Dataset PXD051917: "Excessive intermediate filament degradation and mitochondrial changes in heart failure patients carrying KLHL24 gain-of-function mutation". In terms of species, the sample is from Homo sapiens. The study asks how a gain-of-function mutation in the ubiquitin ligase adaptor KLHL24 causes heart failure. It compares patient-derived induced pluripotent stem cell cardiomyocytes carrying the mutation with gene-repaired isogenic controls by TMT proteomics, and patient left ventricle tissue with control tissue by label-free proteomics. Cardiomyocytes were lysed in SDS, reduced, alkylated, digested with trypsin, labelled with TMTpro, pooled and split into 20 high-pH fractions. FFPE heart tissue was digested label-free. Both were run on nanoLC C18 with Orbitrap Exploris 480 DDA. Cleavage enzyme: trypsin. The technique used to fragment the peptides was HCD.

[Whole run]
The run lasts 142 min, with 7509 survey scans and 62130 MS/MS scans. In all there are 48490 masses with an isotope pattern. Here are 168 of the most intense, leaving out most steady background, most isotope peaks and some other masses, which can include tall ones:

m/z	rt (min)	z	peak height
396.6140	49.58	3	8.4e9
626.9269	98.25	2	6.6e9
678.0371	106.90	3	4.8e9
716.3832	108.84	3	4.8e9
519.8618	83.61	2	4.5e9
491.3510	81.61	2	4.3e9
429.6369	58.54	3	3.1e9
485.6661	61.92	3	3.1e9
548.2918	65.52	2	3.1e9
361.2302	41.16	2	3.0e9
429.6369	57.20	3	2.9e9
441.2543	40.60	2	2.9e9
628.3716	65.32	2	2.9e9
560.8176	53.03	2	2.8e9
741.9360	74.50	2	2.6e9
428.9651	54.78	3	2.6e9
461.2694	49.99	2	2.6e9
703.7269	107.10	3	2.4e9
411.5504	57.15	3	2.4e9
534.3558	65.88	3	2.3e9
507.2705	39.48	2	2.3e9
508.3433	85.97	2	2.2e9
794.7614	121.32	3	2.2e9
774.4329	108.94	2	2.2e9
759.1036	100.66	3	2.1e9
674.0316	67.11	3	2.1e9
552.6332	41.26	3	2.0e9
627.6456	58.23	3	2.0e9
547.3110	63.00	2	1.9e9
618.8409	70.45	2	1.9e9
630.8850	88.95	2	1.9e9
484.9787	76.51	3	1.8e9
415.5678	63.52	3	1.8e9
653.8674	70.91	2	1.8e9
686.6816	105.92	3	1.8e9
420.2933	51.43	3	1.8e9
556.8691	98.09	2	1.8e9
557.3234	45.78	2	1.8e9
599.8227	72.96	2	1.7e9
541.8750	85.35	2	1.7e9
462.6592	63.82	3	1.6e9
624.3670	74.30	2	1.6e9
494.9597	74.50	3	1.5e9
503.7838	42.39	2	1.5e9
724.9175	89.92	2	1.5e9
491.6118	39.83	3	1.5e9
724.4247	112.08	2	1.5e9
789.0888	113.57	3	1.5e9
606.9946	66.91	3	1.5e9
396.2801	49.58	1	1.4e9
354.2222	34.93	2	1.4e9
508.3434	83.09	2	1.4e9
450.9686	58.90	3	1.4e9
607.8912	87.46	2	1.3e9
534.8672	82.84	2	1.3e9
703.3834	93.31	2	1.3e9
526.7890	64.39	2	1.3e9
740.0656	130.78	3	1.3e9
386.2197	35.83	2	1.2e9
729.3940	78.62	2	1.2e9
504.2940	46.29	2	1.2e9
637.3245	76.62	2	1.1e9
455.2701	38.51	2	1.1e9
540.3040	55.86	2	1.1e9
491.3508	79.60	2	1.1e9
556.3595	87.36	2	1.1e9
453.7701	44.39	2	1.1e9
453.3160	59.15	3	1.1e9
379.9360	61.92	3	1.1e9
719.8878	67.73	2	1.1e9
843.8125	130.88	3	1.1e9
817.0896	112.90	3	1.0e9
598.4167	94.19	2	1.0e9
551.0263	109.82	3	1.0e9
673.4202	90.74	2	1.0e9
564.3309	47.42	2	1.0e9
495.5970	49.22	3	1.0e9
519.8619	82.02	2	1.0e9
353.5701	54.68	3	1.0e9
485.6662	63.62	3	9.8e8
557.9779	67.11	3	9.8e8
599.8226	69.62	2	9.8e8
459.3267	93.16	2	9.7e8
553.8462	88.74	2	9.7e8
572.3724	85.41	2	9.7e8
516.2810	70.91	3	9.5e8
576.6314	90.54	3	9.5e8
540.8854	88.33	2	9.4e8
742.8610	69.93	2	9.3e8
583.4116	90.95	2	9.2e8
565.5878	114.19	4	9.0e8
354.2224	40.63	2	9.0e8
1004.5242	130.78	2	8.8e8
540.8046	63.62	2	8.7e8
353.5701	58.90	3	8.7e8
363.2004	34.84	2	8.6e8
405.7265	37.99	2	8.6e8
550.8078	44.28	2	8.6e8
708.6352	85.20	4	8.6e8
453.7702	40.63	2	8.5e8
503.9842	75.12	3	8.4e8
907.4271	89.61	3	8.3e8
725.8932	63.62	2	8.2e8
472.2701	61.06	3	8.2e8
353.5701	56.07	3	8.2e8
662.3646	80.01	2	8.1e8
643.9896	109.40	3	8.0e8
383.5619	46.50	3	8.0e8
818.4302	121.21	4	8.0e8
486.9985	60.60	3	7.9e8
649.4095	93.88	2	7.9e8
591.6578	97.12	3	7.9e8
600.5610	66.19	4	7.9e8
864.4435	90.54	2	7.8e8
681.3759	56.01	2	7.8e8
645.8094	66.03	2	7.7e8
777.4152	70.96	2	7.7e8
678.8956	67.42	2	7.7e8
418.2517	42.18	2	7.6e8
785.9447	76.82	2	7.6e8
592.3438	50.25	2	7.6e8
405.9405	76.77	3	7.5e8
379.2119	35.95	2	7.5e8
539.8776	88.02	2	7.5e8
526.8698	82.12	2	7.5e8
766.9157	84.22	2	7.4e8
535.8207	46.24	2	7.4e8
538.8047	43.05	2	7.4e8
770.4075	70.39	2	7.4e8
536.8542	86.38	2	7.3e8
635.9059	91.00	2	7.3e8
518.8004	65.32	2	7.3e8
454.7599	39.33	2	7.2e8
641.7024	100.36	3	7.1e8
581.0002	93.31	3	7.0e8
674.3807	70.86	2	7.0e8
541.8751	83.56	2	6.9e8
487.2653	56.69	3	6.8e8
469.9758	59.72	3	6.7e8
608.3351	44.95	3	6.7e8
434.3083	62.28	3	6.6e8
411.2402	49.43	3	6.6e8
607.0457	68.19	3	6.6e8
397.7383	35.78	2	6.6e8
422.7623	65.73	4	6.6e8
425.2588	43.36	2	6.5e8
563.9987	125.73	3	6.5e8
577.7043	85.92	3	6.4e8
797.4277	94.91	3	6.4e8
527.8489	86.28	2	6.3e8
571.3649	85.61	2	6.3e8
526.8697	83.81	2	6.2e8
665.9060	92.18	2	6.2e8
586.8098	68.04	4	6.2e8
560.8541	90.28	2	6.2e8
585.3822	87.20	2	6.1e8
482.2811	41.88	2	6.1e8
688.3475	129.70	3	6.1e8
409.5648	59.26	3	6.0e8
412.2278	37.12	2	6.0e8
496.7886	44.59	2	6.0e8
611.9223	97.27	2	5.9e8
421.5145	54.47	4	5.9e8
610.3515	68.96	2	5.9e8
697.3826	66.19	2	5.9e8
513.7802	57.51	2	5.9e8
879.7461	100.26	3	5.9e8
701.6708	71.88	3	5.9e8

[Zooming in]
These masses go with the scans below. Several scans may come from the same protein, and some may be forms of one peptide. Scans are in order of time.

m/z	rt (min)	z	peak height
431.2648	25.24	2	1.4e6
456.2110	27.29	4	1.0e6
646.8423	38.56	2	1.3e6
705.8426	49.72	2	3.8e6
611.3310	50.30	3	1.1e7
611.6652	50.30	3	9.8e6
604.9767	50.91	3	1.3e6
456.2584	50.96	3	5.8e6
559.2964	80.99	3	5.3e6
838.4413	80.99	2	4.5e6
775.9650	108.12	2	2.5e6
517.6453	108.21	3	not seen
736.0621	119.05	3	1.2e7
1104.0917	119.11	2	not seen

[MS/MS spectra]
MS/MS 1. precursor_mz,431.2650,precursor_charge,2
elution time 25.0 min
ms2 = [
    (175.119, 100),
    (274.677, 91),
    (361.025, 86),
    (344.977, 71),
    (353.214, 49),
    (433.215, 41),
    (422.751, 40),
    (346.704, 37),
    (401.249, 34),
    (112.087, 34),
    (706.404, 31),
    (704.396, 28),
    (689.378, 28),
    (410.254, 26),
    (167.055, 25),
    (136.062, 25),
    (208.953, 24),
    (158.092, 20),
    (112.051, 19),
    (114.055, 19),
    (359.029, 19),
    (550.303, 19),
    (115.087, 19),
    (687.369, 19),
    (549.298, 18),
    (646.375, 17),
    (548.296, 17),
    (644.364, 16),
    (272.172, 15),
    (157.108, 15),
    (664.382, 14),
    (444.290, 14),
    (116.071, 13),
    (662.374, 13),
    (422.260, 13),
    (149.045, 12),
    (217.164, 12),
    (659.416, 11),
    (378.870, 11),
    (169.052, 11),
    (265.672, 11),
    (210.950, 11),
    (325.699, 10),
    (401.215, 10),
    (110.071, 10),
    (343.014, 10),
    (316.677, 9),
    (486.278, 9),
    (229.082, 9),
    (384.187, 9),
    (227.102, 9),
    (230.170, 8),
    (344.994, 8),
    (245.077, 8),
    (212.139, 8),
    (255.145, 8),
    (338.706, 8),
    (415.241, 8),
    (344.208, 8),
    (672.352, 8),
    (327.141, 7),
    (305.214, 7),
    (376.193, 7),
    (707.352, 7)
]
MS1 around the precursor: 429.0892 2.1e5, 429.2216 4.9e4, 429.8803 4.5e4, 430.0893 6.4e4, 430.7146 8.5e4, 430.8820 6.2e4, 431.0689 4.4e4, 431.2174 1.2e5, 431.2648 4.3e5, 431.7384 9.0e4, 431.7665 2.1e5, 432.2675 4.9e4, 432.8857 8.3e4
Marked peaks: nothing assigned
Top hit: unidentified

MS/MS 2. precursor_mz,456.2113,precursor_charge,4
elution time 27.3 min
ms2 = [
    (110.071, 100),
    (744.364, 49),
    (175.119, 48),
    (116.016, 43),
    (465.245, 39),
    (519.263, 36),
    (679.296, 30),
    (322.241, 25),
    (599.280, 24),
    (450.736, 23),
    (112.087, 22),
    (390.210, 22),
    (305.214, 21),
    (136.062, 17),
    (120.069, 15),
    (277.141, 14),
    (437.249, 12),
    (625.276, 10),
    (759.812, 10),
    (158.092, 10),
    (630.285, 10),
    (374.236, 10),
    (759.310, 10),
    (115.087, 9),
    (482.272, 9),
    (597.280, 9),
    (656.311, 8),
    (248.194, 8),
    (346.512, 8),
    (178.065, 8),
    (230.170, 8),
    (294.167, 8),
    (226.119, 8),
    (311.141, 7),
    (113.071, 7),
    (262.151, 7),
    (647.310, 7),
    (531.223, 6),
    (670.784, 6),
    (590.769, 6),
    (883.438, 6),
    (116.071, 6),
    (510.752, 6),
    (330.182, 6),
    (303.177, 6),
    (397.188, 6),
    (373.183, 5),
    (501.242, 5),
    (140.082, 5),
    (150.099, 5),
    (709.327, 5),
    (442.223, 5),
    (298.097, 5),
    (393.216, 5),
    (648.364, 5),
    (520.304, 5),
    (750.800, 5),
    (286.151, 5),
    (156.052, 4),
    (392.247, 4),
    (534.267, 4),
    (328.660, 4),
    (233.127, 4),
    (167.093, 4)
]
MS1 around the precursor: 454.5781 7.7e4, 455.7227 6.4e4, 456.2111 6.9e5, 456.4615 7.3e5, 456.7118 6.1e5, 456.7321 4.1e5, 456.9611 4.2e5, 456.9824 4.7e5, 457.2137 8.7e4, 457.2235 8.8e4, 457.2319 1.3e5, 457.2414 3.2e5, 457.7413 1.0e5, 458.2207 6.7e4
Marked peaks:
175.119: y1
303.177: y2
390.210: y3
647.310: y5
744.364: y6
450.736: y7 2+
519.263: y8 2+
346.512: y8 3+
599.280: y9 2+
679.296: y10 2+
465.245: b1
625.276: b2
158.092: y1-NH3
286.151: y2-NH3
373.183: y3-NH3
501.242: y4-H2O
630.285: y5-NH3
883.438: y7-NH3
442.223: y7-NH3 2+
510.752: y8-NH3 2+
590.769: y9-NH3 2+
670.784: y10-NH3 2+
531.223: b5-NH3 2+
437.249: a1
597.280: a2
226.119: int PQ
294.167: int HR
298.097: int C[Carbamidomethyl]H
110.071: immonium H
112.087: immonium R-NH3
305.214: whole tag
Top hit: [TMTpro]-C[Carbamidomethyl]C[Carbamidomethyl]C[Carbamidomethyl]HRPQESQR (99%)

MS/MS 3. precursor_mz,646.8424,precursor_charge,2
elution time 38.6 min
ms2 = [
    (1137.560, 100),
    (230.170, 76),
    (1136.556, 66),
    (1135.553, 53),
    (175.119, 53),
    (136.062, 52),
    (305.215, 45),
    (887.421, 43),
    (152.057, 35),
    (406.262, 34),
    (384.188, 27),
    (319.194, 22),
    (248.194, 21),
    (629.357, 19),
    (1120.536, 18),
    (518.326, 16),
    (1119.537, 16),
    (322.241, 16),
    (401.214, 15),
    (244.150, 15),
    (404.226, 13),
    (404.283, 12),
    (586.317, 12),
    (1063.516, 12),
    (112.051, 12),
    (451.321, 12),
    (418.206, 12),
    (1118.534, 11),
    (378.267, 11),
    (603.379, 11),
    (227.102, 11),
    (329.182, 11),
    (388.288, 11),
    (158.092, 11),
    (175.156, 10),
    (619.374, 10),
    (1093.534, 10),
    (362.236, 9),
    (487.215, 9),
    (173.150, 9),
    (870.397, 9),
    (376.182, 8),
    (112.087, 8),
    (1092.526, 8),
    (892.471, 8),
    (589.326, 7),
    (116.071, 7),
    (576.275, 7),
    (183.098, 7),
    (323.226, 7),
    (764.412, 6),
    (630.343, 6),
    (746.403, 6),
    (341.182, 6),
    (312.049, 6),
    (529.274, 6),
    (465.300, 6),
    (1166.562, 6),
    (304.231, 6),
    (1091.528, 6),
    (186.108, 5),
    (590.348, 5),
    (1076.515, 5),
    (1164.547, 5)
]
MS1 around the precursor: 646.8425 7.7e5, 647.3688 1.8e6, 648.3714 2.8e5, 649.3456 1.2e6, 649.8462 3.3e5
Marked peaks:
175.119: y1
401.214: y3
529.274: y4
887.421: y8
406.262: b1
590.348: b3
764.412: b5
892.471: b6
158.092: y1-NH3
384.188: y3-NH3
870.397: y8-NH3
746.403: b5-H2O
378.267: a1
487.215: int PSSSQ
112.087: immonium R-NH3
305.215: whole tag
Top hit: [TMTpro]-TPSSSQPER (99%)

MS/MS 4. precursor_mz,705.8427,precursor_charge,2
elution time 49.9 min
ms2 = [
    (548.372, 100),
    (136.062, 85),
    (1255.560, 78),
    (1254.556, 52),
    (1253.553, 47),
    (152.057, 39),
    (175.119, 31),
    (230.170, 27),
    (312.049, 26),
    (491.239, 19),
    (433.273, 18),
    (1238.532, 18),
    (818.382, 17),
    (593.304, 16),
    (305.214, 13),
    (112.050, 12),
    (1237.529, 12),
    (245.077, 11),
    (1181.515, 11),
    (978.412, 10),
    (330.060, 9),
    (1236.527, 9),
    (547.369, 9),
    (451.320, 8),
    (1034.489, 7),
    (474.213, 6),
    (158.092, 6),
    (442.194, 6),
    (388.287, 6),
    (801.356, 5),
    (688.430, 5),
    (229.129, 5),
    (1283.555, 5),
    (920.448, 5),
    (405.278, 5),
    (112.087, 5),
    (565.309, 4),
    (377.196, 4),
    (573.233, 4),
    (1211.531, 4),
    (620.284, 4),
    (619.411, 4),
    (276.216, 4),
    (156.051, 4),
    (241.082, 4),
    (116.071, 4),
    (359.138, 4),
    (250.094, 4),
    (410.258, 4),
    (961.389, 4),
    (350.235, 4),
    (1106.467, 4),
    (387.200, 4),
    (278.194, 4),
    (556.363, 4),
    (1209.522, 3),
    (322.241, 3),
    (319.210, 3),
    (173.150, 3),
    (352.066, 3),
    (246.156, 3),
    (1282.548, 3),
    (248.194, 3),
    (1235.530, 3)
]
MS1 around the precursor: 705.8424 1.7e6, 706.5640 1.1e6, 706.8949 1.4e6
Marked peaks:
175.119: y1
246.156: y2
377.196: y3
491.239: y4
620.284: y5
818.382: y7
978.412: y8
433.273: b1
593.304: b2
920.448: b5
1034.489: b6
158.092: y1-NH3
229.129: y2-NH3
474.213: y4-NH3
801.356: y7-NH3
961.389: y8-NH3
405.278: a1
565.309: a2
359.138: int C[Carbamidomethyl]PT
442.194: int PTEN
573.233: int PTENM
112.087: immonium R-NH3
305.214: whole tag
Top hit: [TMTpro]-QC[Carbamidomethyl]PTENMAR (99%)

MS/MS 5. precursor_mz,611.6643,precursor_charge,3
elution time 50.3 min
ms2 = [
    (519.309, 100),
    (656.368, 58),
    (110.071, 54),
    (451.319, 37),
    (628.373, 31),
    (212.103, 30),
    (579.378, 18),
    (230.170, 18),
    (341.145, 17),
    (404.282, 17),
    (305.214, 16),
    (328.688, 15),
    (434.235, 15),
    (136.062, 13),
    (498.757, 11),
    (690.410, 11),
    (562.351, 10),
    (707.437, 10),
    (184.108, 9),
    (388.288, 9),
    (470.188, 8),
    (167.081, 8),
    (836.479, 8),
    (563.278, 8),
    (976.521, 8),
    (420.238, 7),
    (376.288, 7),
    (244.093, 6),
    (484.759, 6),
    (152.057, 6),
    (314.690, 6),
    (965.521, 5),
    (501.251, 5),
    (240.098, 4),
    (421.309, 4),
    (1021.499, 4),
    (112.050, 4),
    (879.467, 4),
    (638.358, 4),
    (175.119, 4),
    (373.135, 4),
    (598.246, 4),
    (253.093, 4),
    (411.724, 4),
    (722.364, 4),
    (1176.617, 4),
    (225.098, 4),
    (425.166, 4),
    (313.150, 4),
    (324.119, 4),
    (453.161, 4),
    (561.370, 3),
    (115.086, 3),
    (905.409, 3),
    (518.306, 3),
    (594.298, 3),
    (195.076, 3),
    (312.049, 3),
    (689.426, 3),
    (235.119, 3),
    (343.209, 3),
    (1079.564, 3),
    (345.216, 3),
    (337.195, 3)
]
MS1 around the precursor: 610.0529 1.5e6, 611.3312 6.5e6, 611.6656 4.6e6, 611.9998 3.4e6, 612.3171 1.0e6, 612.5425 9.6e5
Marked peaks:
451.319: y1
579.378: y2
707.437: y3
836.479: y4
965.521: y5
1079.564: y6
1176.617: y7
404.282: b1
519.309: b2
656.368: b3
328.688: b3 2+
434.235: b5 2+
498.757: b6 2+
563.278: b7 2+
561.370: y2-H2O
562.351: y2-NH3
689.426: y3-H2O
690.410: y3-NH3
638.358: b3-H2O
376.288: a1
628.373: a3
184.108: int PN-CO
212.103: int PN
225.098: int DH-CO
235.119: int HP
244.093: int NE
253.093: int DH
341.145: int PNE
373.135: int NEE
470.188: int PNEE
598.246: int PNEEQ
110.071: immonium H
305.214: whole tag
Top hit: [TMTpro]-VDHPNEEQQK[TMTpro] isolated at M+1 (99%)

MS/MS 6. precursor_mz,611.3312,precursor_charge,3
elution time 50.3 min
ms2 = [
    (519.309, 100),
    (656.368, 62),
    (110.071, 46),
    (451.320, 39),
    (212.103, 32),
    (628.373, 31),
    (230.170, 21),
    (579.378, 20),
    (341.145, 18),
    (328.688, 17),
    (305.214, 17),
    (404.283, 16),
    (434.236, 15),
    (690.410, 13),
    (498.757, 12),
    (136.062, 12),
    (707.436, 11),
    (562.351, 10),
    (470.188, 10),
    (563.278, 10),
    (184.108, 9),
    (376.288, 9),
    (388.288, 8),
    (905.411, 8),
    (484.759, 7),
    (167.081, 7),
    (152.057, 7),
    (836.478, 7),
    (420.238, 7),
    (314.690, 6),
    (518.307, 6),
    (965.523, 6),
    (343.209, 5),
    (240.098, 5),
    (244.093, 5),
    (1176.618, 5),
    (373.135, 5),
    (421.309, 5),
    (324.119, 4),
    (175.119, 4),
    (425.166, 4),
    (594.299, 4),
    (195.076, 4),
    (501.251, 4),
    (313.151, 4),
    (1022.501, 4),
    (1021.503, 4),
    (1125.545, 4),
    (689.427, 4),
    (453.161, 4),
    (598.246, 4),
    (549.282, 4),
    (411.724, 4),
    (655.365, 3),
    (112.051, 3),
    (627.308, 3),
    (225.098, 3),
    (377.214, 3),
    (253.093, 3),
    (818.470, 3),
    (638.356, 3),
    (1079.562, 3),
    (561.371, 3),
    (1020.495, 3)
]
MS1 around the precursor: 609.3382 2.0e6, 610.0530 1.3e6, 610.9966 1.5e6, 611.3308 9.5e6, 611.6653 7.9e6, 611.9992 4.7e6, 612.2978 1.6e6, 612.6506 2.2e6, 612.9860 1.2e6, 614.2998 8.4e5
Marked peaks:
451.320: y1
579.378: y2
707.436: y3
836.478: y4
965.523: y5
1079.562: y6
1176.618: y7
404.283: b1
519.309: b2
656.368: b3
328.688: b3 2+
377.214: b4 2+
434.236: b5 2+
498.757: b6 2+
1125.545: b7
563.278: b7 2+
627.308: b8 2+
561.371: y2-H2O
562.351: y2-NH3
689.427: y3-H2O
690.410: y3-NH3
818.470: y4-H2O
638.356: b3-H2O
376.288: a1
628.373: a3
184.108: int PN-CO
212.103: int PN
225.098: int DH-CO
244.093: int NE
253.093: int DH
341.145: int PNE
373.135: int NEE
470.188: int PNEE
598.246: int PNEEQ
110.071: immonium H
305.214: whole tag
Top hit: [TMTpro]-VDHPNEEQQK[TMTpro] (99%)

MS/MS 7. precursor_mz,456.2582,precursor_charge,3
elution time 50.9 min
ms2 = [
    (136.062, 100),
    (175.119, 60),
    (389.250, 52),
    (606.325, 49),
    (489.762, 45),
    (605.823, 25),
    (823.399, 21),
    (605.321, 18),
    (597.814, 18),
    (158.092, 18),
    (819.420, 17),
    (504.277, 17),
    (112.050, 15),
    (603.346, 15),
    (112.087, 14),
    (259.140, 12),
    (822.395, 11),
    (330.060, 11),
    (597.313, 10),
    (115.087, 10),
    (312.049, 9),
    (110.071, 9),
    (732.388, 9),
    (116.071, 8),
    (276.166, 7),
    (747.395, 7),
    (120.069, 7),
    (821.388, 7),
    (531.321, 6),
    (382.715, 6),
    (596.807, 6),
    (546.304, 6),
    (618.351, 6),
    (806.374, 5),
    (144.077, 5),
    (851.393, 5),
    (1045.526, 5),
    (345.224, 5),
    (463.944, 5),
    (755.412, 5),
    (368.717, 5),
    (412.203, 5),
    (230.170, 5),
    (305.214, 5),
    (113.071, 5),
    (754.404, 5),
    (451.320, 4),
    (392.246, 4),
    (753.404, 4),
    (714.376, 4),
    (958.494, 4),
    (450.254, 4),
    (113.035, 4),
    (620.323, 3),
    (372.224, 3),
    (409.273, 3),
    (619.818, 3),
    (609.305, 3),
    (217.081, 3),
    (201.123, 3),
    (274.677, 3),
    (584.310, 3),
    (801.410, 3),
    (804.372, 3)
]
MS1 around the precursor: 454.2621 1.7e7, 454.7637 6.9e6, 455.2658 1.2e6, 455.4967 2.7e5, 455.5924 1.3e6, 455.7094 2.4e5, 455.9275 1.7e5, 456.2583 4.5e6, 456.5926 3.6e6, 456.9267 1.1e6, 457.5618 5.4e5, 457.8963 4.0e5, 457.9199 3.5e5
Marked peaks:
175.119: y1
276.166: y2
389.250: y3
504.277: y4
603.346: y5
732.388: y6
819.420: y7
392.246: b1
274.677: b2 2+
382.715: b4 2+
489.762: b6 2+
546.304: b7 2+
158.092: y1-NH3
259.140: y2-NH3
372.224: y3-NH3
714.376: y6-H2O
801.410: y7-H2O
958.494: y8-NH3
531.321: b2-NH3
618.351: b3-NH3
747.395: b4-NH3
450.254: parent-H2O 3+
217.081: int SE
112.087: immonium R-NH3
305.214: whole tag
Top hit: [TMTpro]-SRSEVDLTR (99%)

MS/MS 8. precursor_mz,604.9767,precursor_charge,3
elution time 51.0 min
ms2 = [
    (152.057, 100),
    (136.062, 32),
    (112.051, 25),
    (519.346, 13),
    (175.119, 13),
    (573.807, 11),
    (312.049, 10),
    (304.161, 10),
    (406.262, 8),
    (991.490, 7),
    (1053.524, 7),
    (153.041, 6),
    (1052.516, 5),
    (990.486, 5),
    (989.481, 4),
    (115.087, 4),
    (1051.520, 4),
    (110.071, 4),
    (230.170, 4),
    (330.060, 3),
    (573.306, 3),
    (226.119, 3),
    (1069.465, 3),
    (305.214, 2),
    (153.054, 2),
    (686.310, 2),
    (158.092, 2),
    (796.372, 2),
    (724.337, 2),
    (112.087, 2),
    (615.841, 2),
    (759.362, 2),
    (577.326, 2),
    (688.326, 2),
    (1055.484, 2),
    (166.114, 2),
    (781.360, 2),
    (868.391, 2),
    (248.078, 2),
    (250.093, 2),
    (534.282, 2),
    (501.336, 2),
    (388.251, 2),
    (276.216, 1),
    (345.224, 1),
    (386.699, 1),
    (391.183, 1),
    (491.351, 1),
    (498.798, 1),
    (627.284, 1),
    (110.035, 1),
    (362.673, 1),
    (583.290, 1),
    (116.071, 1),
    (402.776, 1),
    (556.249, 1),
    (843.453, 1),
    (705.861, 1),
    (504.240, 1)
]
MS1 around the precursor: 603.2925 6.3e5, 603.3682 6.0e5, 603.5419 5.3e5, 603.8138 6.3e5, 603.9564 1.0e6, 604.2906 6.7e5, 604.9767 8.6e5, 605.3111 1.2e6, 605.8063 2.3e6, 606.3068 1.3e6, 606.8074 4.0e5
Marked peaks:
175.119: y1
304.161: y2
556.249: y4
627.284: y5
724.337: y6
362.673: y6 2+
781.360: y7
391.183: y7 2+
868.391: y8
1069.465: y11
406.262: b1
519.346: b2
158.092: y1-NH3
501.336: b2-H2O
491.351: a2
110.071: immonium H
112.087: immonium R-NH3
305.214: whole tag
Top hit: [TMTpro]-TLPQGGSSGPAHDER (99%)

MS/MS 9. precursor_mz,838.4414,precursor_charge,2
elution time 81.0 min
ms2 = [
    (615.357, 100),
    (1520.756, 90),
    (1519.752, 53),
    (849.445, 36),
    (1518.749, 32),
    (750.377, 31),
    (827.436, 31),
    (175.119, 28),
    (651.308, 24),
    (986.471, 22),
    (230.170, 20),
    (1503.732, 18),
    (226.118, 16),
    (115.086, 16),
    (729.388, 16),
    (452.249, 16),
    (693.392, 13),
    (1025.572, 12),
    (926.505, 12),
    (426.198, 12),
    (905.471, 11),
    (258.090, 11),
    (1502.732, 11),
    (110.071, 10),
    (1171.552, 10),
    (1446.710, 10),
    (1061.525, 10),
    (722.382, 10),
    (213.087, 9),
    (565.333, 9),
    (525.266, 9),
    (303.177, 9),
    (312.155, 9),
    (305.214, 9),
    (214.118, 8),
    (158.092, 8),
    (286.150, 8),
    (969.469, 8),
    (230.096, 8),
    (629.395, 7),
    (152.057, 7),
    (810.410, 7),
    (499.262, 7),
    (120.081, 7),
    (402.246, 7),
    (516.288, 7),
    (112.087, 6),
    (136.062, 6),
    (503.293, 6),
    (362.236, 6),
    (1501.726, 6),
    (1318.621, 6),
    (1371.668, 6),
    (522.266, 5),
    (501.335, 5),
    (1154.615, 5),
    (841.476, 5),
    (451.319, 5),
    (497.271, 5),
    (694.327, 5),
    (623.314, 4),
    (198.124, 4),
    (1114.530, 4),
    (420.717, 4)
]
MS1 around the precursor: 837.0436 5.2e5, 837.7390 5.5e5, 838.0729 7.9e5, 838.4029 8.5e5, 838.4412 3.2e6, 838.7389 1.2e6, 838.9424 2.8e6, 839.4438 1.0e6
Marked peaks:
175.119: y1
303.177: y3
402.246: y4
516.288: y5
615.357: y6
827.436: y8
926.505: y9
1025.572: y10
1154.615: y11
362.236: b1
522.266: b2
651.308: b3
750.377: b4
849.445: b5
1061.525: b7
158.092: y1-NH3
286.150: y3-NH3
499.262: y5-NH3
810.410: y8-NH3
623.314: a3
722.382: a4
312.155: int VPD
426.198: int PDVN
525.266: int PDVNV
112.087: immonium R-NH3
305.214: whole tag
Top hit: [TMTpro]-GC[Carbamidomethyl]EVVPDVNVAGR (99%)

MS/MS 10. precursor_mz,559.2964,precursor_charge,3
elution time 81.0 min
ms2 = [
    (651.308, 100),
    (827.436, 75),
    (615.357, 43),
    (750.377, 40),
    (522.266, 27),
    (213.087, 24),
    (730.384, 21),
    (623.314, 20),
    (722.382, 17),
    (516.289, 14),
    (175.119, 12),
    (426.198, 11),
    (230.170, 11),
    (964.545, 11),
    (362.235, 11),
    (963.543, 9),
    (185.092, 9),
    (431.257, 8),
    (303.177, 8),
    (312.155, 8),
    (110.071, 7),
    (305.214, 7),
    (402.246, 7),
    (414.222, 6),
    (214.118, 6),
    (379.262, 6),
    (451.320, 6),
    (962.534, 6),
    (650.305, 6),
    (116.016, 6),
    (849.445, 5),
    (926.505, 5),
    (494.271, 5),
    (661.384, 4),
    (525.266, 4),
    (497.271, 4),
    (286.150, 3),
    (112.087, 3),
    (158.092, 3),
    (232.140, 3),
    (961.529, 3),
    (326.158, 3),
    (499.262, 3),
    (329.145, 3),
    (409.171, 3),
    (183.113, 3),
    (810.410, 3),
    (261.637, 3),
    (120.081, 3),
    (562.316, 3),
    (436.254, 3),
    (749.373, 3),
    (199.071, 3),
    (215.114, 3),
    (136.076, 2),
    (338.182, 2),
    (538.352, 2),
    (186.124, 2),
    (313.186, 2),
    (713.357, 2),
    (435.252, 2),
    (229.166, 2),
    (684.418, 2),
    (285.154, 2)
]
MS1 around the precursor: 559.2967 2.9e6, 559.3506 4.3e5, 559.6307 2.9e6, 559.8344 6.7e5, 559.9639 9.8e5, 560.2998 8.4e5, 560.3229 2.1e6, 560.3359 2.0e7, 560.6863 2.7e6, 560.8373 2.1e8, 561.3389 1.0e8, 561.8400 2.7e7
Same neutral mass as scan 9, in a different charge state and at about the same time. Recurring here: scan 9's b5, y1, y3, y4, y5, y6, y8 and y9.
Marked peaks:
175.119: y1
232.140: y2
303.177: y3
402.246: y4
516.289: y5
615.357: y6
730.384: y7
827.436: y8
414.222: y8 2+
926.505: y9
362.235: b1
522.266: b2
651.308: b3
750.377: b4
849.445: b5
158.092: y1-NH3
215.114: y2-NH3
286.150: y3-NH3
499.262: y5-NH3
713.357: y7-NH3
810.410: y8-NH3
494.271: a2
623.314: a3
722.382: a4
185.092: int PD-CO
186.124: int VN-CO
213.087: int PD
214.118: int VN
285.154: int NVA
312.155: int VPD
313.186: int VNV
329.145: int DVN
426.198: int PDVN
525.266: int PDVNV
112.087: immonium R-NH3
305.214: whole tag
Top hit: [TMTpro]-GC[Carbamidomethyl]EVVPDVNVAGR (99%)

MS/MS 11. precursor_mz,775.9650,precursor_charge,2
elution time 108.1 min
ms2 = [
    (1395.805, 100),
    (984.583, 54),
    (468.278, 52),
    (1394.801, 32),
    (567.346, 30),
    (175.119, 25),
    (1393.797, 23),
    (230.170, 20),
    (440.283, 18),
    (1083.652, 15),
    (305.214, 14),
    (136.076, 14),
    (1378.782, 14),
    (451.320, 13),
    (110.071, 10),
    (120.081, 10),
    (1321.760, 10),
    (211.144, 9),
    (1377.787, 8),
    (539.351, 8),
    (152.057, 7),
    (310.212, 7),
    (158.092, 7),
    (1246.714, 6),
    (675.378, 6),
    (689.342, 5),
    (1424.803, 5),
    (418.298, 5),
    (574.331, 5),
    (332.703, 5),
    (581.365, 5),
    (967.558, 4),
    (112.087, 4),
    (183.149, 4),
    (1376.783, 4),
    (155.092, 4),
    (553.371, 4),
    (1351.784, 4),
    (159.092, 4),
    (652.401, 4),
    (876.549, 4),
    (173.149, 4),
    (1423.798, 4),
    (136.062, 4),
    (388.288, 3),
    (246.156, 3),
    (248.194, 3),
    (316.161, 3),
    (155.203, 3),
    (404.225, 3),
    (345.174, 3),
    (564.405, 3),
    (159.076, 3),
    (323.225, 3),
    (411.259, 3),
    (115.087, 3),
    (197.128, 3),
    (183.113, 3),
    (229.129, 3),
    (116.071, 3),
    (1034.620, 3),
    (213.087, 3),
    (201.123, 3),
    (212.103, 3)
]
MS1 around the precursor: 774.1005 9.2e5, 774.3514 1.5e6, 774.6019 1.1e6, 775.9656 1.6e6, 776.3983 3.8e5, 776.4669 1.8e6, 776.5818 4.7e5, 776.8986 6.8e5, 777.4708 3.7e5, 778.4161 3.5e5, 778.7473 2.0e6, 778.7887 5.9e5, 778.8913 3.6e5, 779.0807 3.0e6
Marked peaks:
175.119: y1
246.156: y2
404.225: y4
574.331: y6
675.378: y7
984.583: y10
1083.652: y11
468.278: b1
567.346: b2
876.549: b5
1034.620: b7
158.092: y1-NH3
229.129: y2-NH3
316.161: y3-NH3
967.558: y10-NH3
440.283: a1
539.351: a2
159.076: int TG
183.113: int VT-H2O
183.149: int PL-CO
197.128: int VP
201.123: int VT
211.144: int PL
310.212: int VPL
411.259: int PLVT
581.365: int PLVTGL
112.087: immonium R-NH3
136.076: immonium Y
305.214: whole tag
Top hit: [TMTpro]-YVPLVTGLASAR (99%)

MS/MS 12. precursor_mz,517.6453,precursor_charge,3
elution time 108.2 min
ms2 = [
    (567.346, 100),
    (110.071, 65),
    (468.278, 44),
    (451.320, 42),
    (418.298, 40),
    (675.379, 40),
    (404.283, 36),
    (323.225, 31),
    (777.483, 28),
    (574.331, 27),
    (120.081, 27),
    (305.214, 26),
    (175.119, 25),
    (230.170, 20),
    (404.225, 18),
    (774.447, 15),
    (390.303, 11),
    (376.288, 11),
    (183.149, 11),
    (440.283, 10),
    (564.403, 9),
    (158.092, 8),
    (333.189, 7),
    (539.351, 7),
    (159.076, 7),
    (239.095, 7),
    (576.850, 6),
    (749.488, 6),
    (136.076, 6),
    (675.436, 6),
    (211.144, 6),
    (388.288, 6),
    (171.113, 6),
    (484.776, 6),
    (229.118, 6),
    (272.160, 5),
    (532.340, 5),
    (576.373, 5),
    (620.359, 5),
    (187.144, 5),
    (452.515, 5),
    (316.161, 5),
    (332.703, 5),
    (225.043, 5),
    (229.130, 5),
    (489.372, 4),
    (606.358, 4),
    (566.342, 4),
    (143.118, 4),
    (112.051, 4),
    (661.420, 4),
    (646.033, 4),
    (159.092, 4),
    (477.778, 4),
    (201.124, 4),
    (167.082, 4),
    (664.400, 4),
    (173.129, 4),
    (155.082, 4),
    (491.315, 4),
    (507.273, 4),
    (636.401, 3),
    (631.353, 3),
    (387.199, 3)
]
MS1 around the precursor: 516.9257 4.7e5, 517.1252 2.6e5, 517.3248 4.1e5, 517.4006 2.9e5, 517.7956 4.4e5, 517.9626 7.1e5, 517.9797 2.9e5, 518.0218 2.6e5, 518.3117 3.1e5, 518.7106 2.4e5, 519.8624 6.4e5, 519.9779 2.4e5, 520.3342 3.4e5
The same neutral mass as scan 11, in a different charge state and at about the same time. Recurring here: that scan's b1, b2, y1, y4, y6 and y7.
Marked peaks:
175.119: y1
333.189: y3
404.225: y4
574.331: y6
675.379: y7
774.447: y8
468.278: b1
567.346: b2
664.400: b3
777.483: b4
158.092: y1-NH3
229.130: y2-NH3
316.161: y3-NH3
387.199: y4-NH3
440.283: a1
539.351: a2
636.401: a3
749.488: a4
143.118: int GL-CO
159.076: int TG
171.113: int GL
173.129: int VT-CO
183.149: int PL-CO
201.124: int VT
211.144: int PL
272.160: int TGL
136.076: immonium Y
305.214: whole tag
Top hit: [TMTpro]-YVPLVTGLASAR (99%)

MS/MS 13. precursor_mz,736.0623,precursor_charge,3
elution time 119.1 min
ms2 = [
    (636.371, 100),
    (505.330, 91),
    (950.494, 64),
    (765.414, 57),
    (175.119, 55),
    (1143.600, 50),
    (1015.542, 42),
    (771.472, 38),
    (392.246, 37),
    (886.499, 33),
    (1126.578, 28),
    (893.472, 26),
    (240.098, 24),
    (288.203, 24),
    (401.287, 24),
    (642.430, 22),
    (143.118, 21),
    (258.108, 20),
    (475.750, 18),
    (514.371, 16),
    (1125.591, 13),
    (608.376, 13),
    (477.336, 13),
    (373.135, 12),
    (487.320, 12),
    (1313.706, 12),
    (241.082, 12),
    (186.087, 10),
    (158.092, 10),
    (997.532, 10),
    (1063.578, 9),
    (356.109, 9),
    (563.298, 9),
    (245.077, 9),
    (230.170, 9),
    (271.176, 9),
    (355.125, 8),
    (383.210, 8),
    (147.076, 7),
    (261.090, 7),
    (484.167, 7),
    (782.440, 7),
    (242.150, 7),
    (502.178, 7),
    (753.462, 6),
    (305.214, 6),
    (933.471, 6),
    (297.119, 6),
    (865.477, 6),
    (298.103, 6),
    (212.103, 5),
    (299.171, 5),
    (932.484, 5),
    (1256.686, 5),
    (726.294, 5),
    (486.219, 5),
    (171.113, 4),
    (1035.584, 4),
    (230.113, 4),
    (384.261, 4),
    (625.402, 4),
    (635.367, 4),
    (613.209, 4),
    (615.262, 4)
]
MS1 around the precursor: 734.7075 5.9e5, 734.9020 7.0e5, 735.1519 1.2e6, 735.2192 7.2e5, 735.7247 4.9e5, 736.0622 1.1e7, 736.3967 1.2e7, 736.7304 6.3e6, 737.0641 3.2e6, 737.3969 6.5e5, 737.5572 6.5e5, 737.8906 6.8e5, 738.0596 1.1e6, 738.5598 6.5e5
Marked peaks:
175.119: y1
288.203: y2
401.287: y3
514.371: y4
642.430: y5
771.472: y6
886.499: y7
1015.542: y8
1143.600: y9
1256.686: y10
1313.706: y11
392.246: b1
505.330: b2
636.371: b3
765.414: b4
893.472: b5
950.494: b6
1063.578: b7
158.092: y1-NH3
271.176: y2-NH3
384.261: y3-NH3
625.402: y5-NH3
753.462: y6-H2O
997.532: y8-H2O
1125.591: y9-H2O
1126.578: y9-NH3
563.298: y9-H2O 2+
487.320: b2-H2O
932.484: b6-H2O
933.471: b6-NH3
477.336: a2
608.376: a3
865.477: a5
1035.584: a7
143.118: int GI-CO
171.113: int GI
186.087: int QG
230.113: int EQ-CO
240.098: int EQ-H2O
242.150: int IQ
245.077: int ED
258.108: int EQ
261.090: int ME
299.171: int QGI
355.125: int QED-H2O
373.135: int QED
486.219: int IQED
502.178: int QEDE
305.214: whole tag
Top hit: [TMTpro]-SLMEQGIQEDEQLLLR (99%)

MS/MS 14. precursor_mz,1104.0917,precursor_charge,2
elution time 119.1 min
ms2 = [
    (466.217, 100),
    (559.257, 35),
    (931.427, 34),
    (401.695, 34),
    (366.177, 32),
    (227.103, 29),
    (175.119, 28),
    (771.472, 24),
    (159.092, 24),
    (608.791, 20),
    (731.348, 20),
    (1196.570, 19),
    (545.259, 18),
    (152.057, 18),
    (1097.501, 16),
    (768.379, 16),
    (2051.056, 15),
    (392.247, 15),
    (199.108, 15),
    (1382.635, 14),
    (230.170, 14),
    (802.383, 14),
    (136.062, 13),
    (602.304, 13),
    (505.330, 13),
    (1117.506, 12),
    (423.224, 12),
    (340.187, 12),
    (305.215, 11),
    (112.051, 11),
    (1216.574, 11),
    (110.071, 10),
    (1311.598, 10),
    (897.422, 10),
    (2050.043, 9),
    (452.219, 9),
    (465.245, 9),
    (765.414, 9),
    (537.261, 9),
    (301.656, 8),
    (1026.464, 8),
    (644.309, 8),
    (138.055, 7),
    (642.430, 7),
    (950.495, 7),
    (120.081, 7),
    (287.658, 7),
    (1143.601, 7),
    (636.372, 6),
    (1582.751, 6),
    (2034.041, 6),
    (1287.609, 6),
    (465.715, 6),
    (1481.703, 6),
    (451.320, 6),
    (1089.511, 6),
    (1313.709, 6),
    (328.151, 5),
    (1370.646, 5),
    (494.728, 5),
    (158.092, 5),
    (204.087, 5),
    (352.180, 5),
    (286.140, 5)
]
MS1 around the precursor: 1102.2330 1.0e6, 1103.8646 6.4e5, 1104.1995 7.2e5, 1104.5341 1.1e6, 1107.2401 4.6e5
Marked peaks:
175.119: y1
642.430: y5
771.472: y6
1143.601: y9
1313.709: y11
392.247: b1
505.330: b2
636.372: b3
765.414: b4
950.495: b6
158.092: y1-NH3
305.215: whole tag
Top hit: [TMTpro]-SLMEQGIQEDEQLLLR isolated at M+1 (90%)

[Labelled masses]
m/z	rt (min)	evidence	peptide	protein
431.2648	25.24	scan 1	unassigned	-
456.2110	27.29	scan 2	[TMTpro]-C[Carbamidomethyl]C[Carbamidomethyl]C[Carbamidomethyl]HRPQESQR	FBXO38
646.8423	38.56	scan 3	[TMTpro]-TPSSSQPER	PRPF3
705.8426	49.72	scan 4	[TMTpro]-QC[Carbamidomethyl]PTENMAR	PRPF3
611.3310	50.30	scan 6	[TMTpro]-VDHPNEEQQK[TMTpro]	FERMT1
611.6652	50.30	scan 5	[TMTpro]-VDHPNEEQQK[TMTpro] isolated at M+1	FERMT1
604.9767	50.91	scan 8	[TMTpro]-TLPQGGSSGPAHDER	FBXO38
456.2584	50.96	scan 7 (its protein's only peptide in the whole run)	[TMTpro]-SRSEVDLTR	GMPR2 (rests on one peptide)
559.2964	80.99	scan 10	[TMTpro]-GC[Carbamidomethyl]EVVPDVNVAGR	FERMT1
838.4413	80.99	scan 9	[TMTpro]-GC[Carbamidomethyl]EVVPDVNVAGR	FERMT1
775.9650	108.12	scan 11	[TMTpro]-YVPLVTGLASAR	FBXO38
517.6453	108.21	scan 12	[TMTpro]-YVPLVTGLASAR	FBXO38
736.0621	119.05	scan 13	[TMTpro]-SLMEQGIQEDEQLLLR	FERMT1
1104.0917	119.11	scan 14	[TMTpro]-SLMEQGIQEDEQLLLR isolated at M+1	FERMT1

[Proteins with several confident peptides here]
- Scans 2, 8, 11 and 12: 3 peptides of F-box only protein 38 (FBXO38, Q6PIJ6). These scans cover residues 251-262, 776-786 and 819-833 of its 1188 residues.
- Scans 3 and 4: 2 peptides of U4/U6 small nuclear ribonucleoprotein Prp3 (PRPF3, O43395). These scans cover residues 172-180 and 650-658 of its 683 residues.
- Scans 5, 6, 9, 10, 13 and 14: 3 peptides of Fermitin family homolog 1 (FERMT1, Q9BQL6). These scans cover residues 18-27, 256-271 and 422-434 of its 677 residues.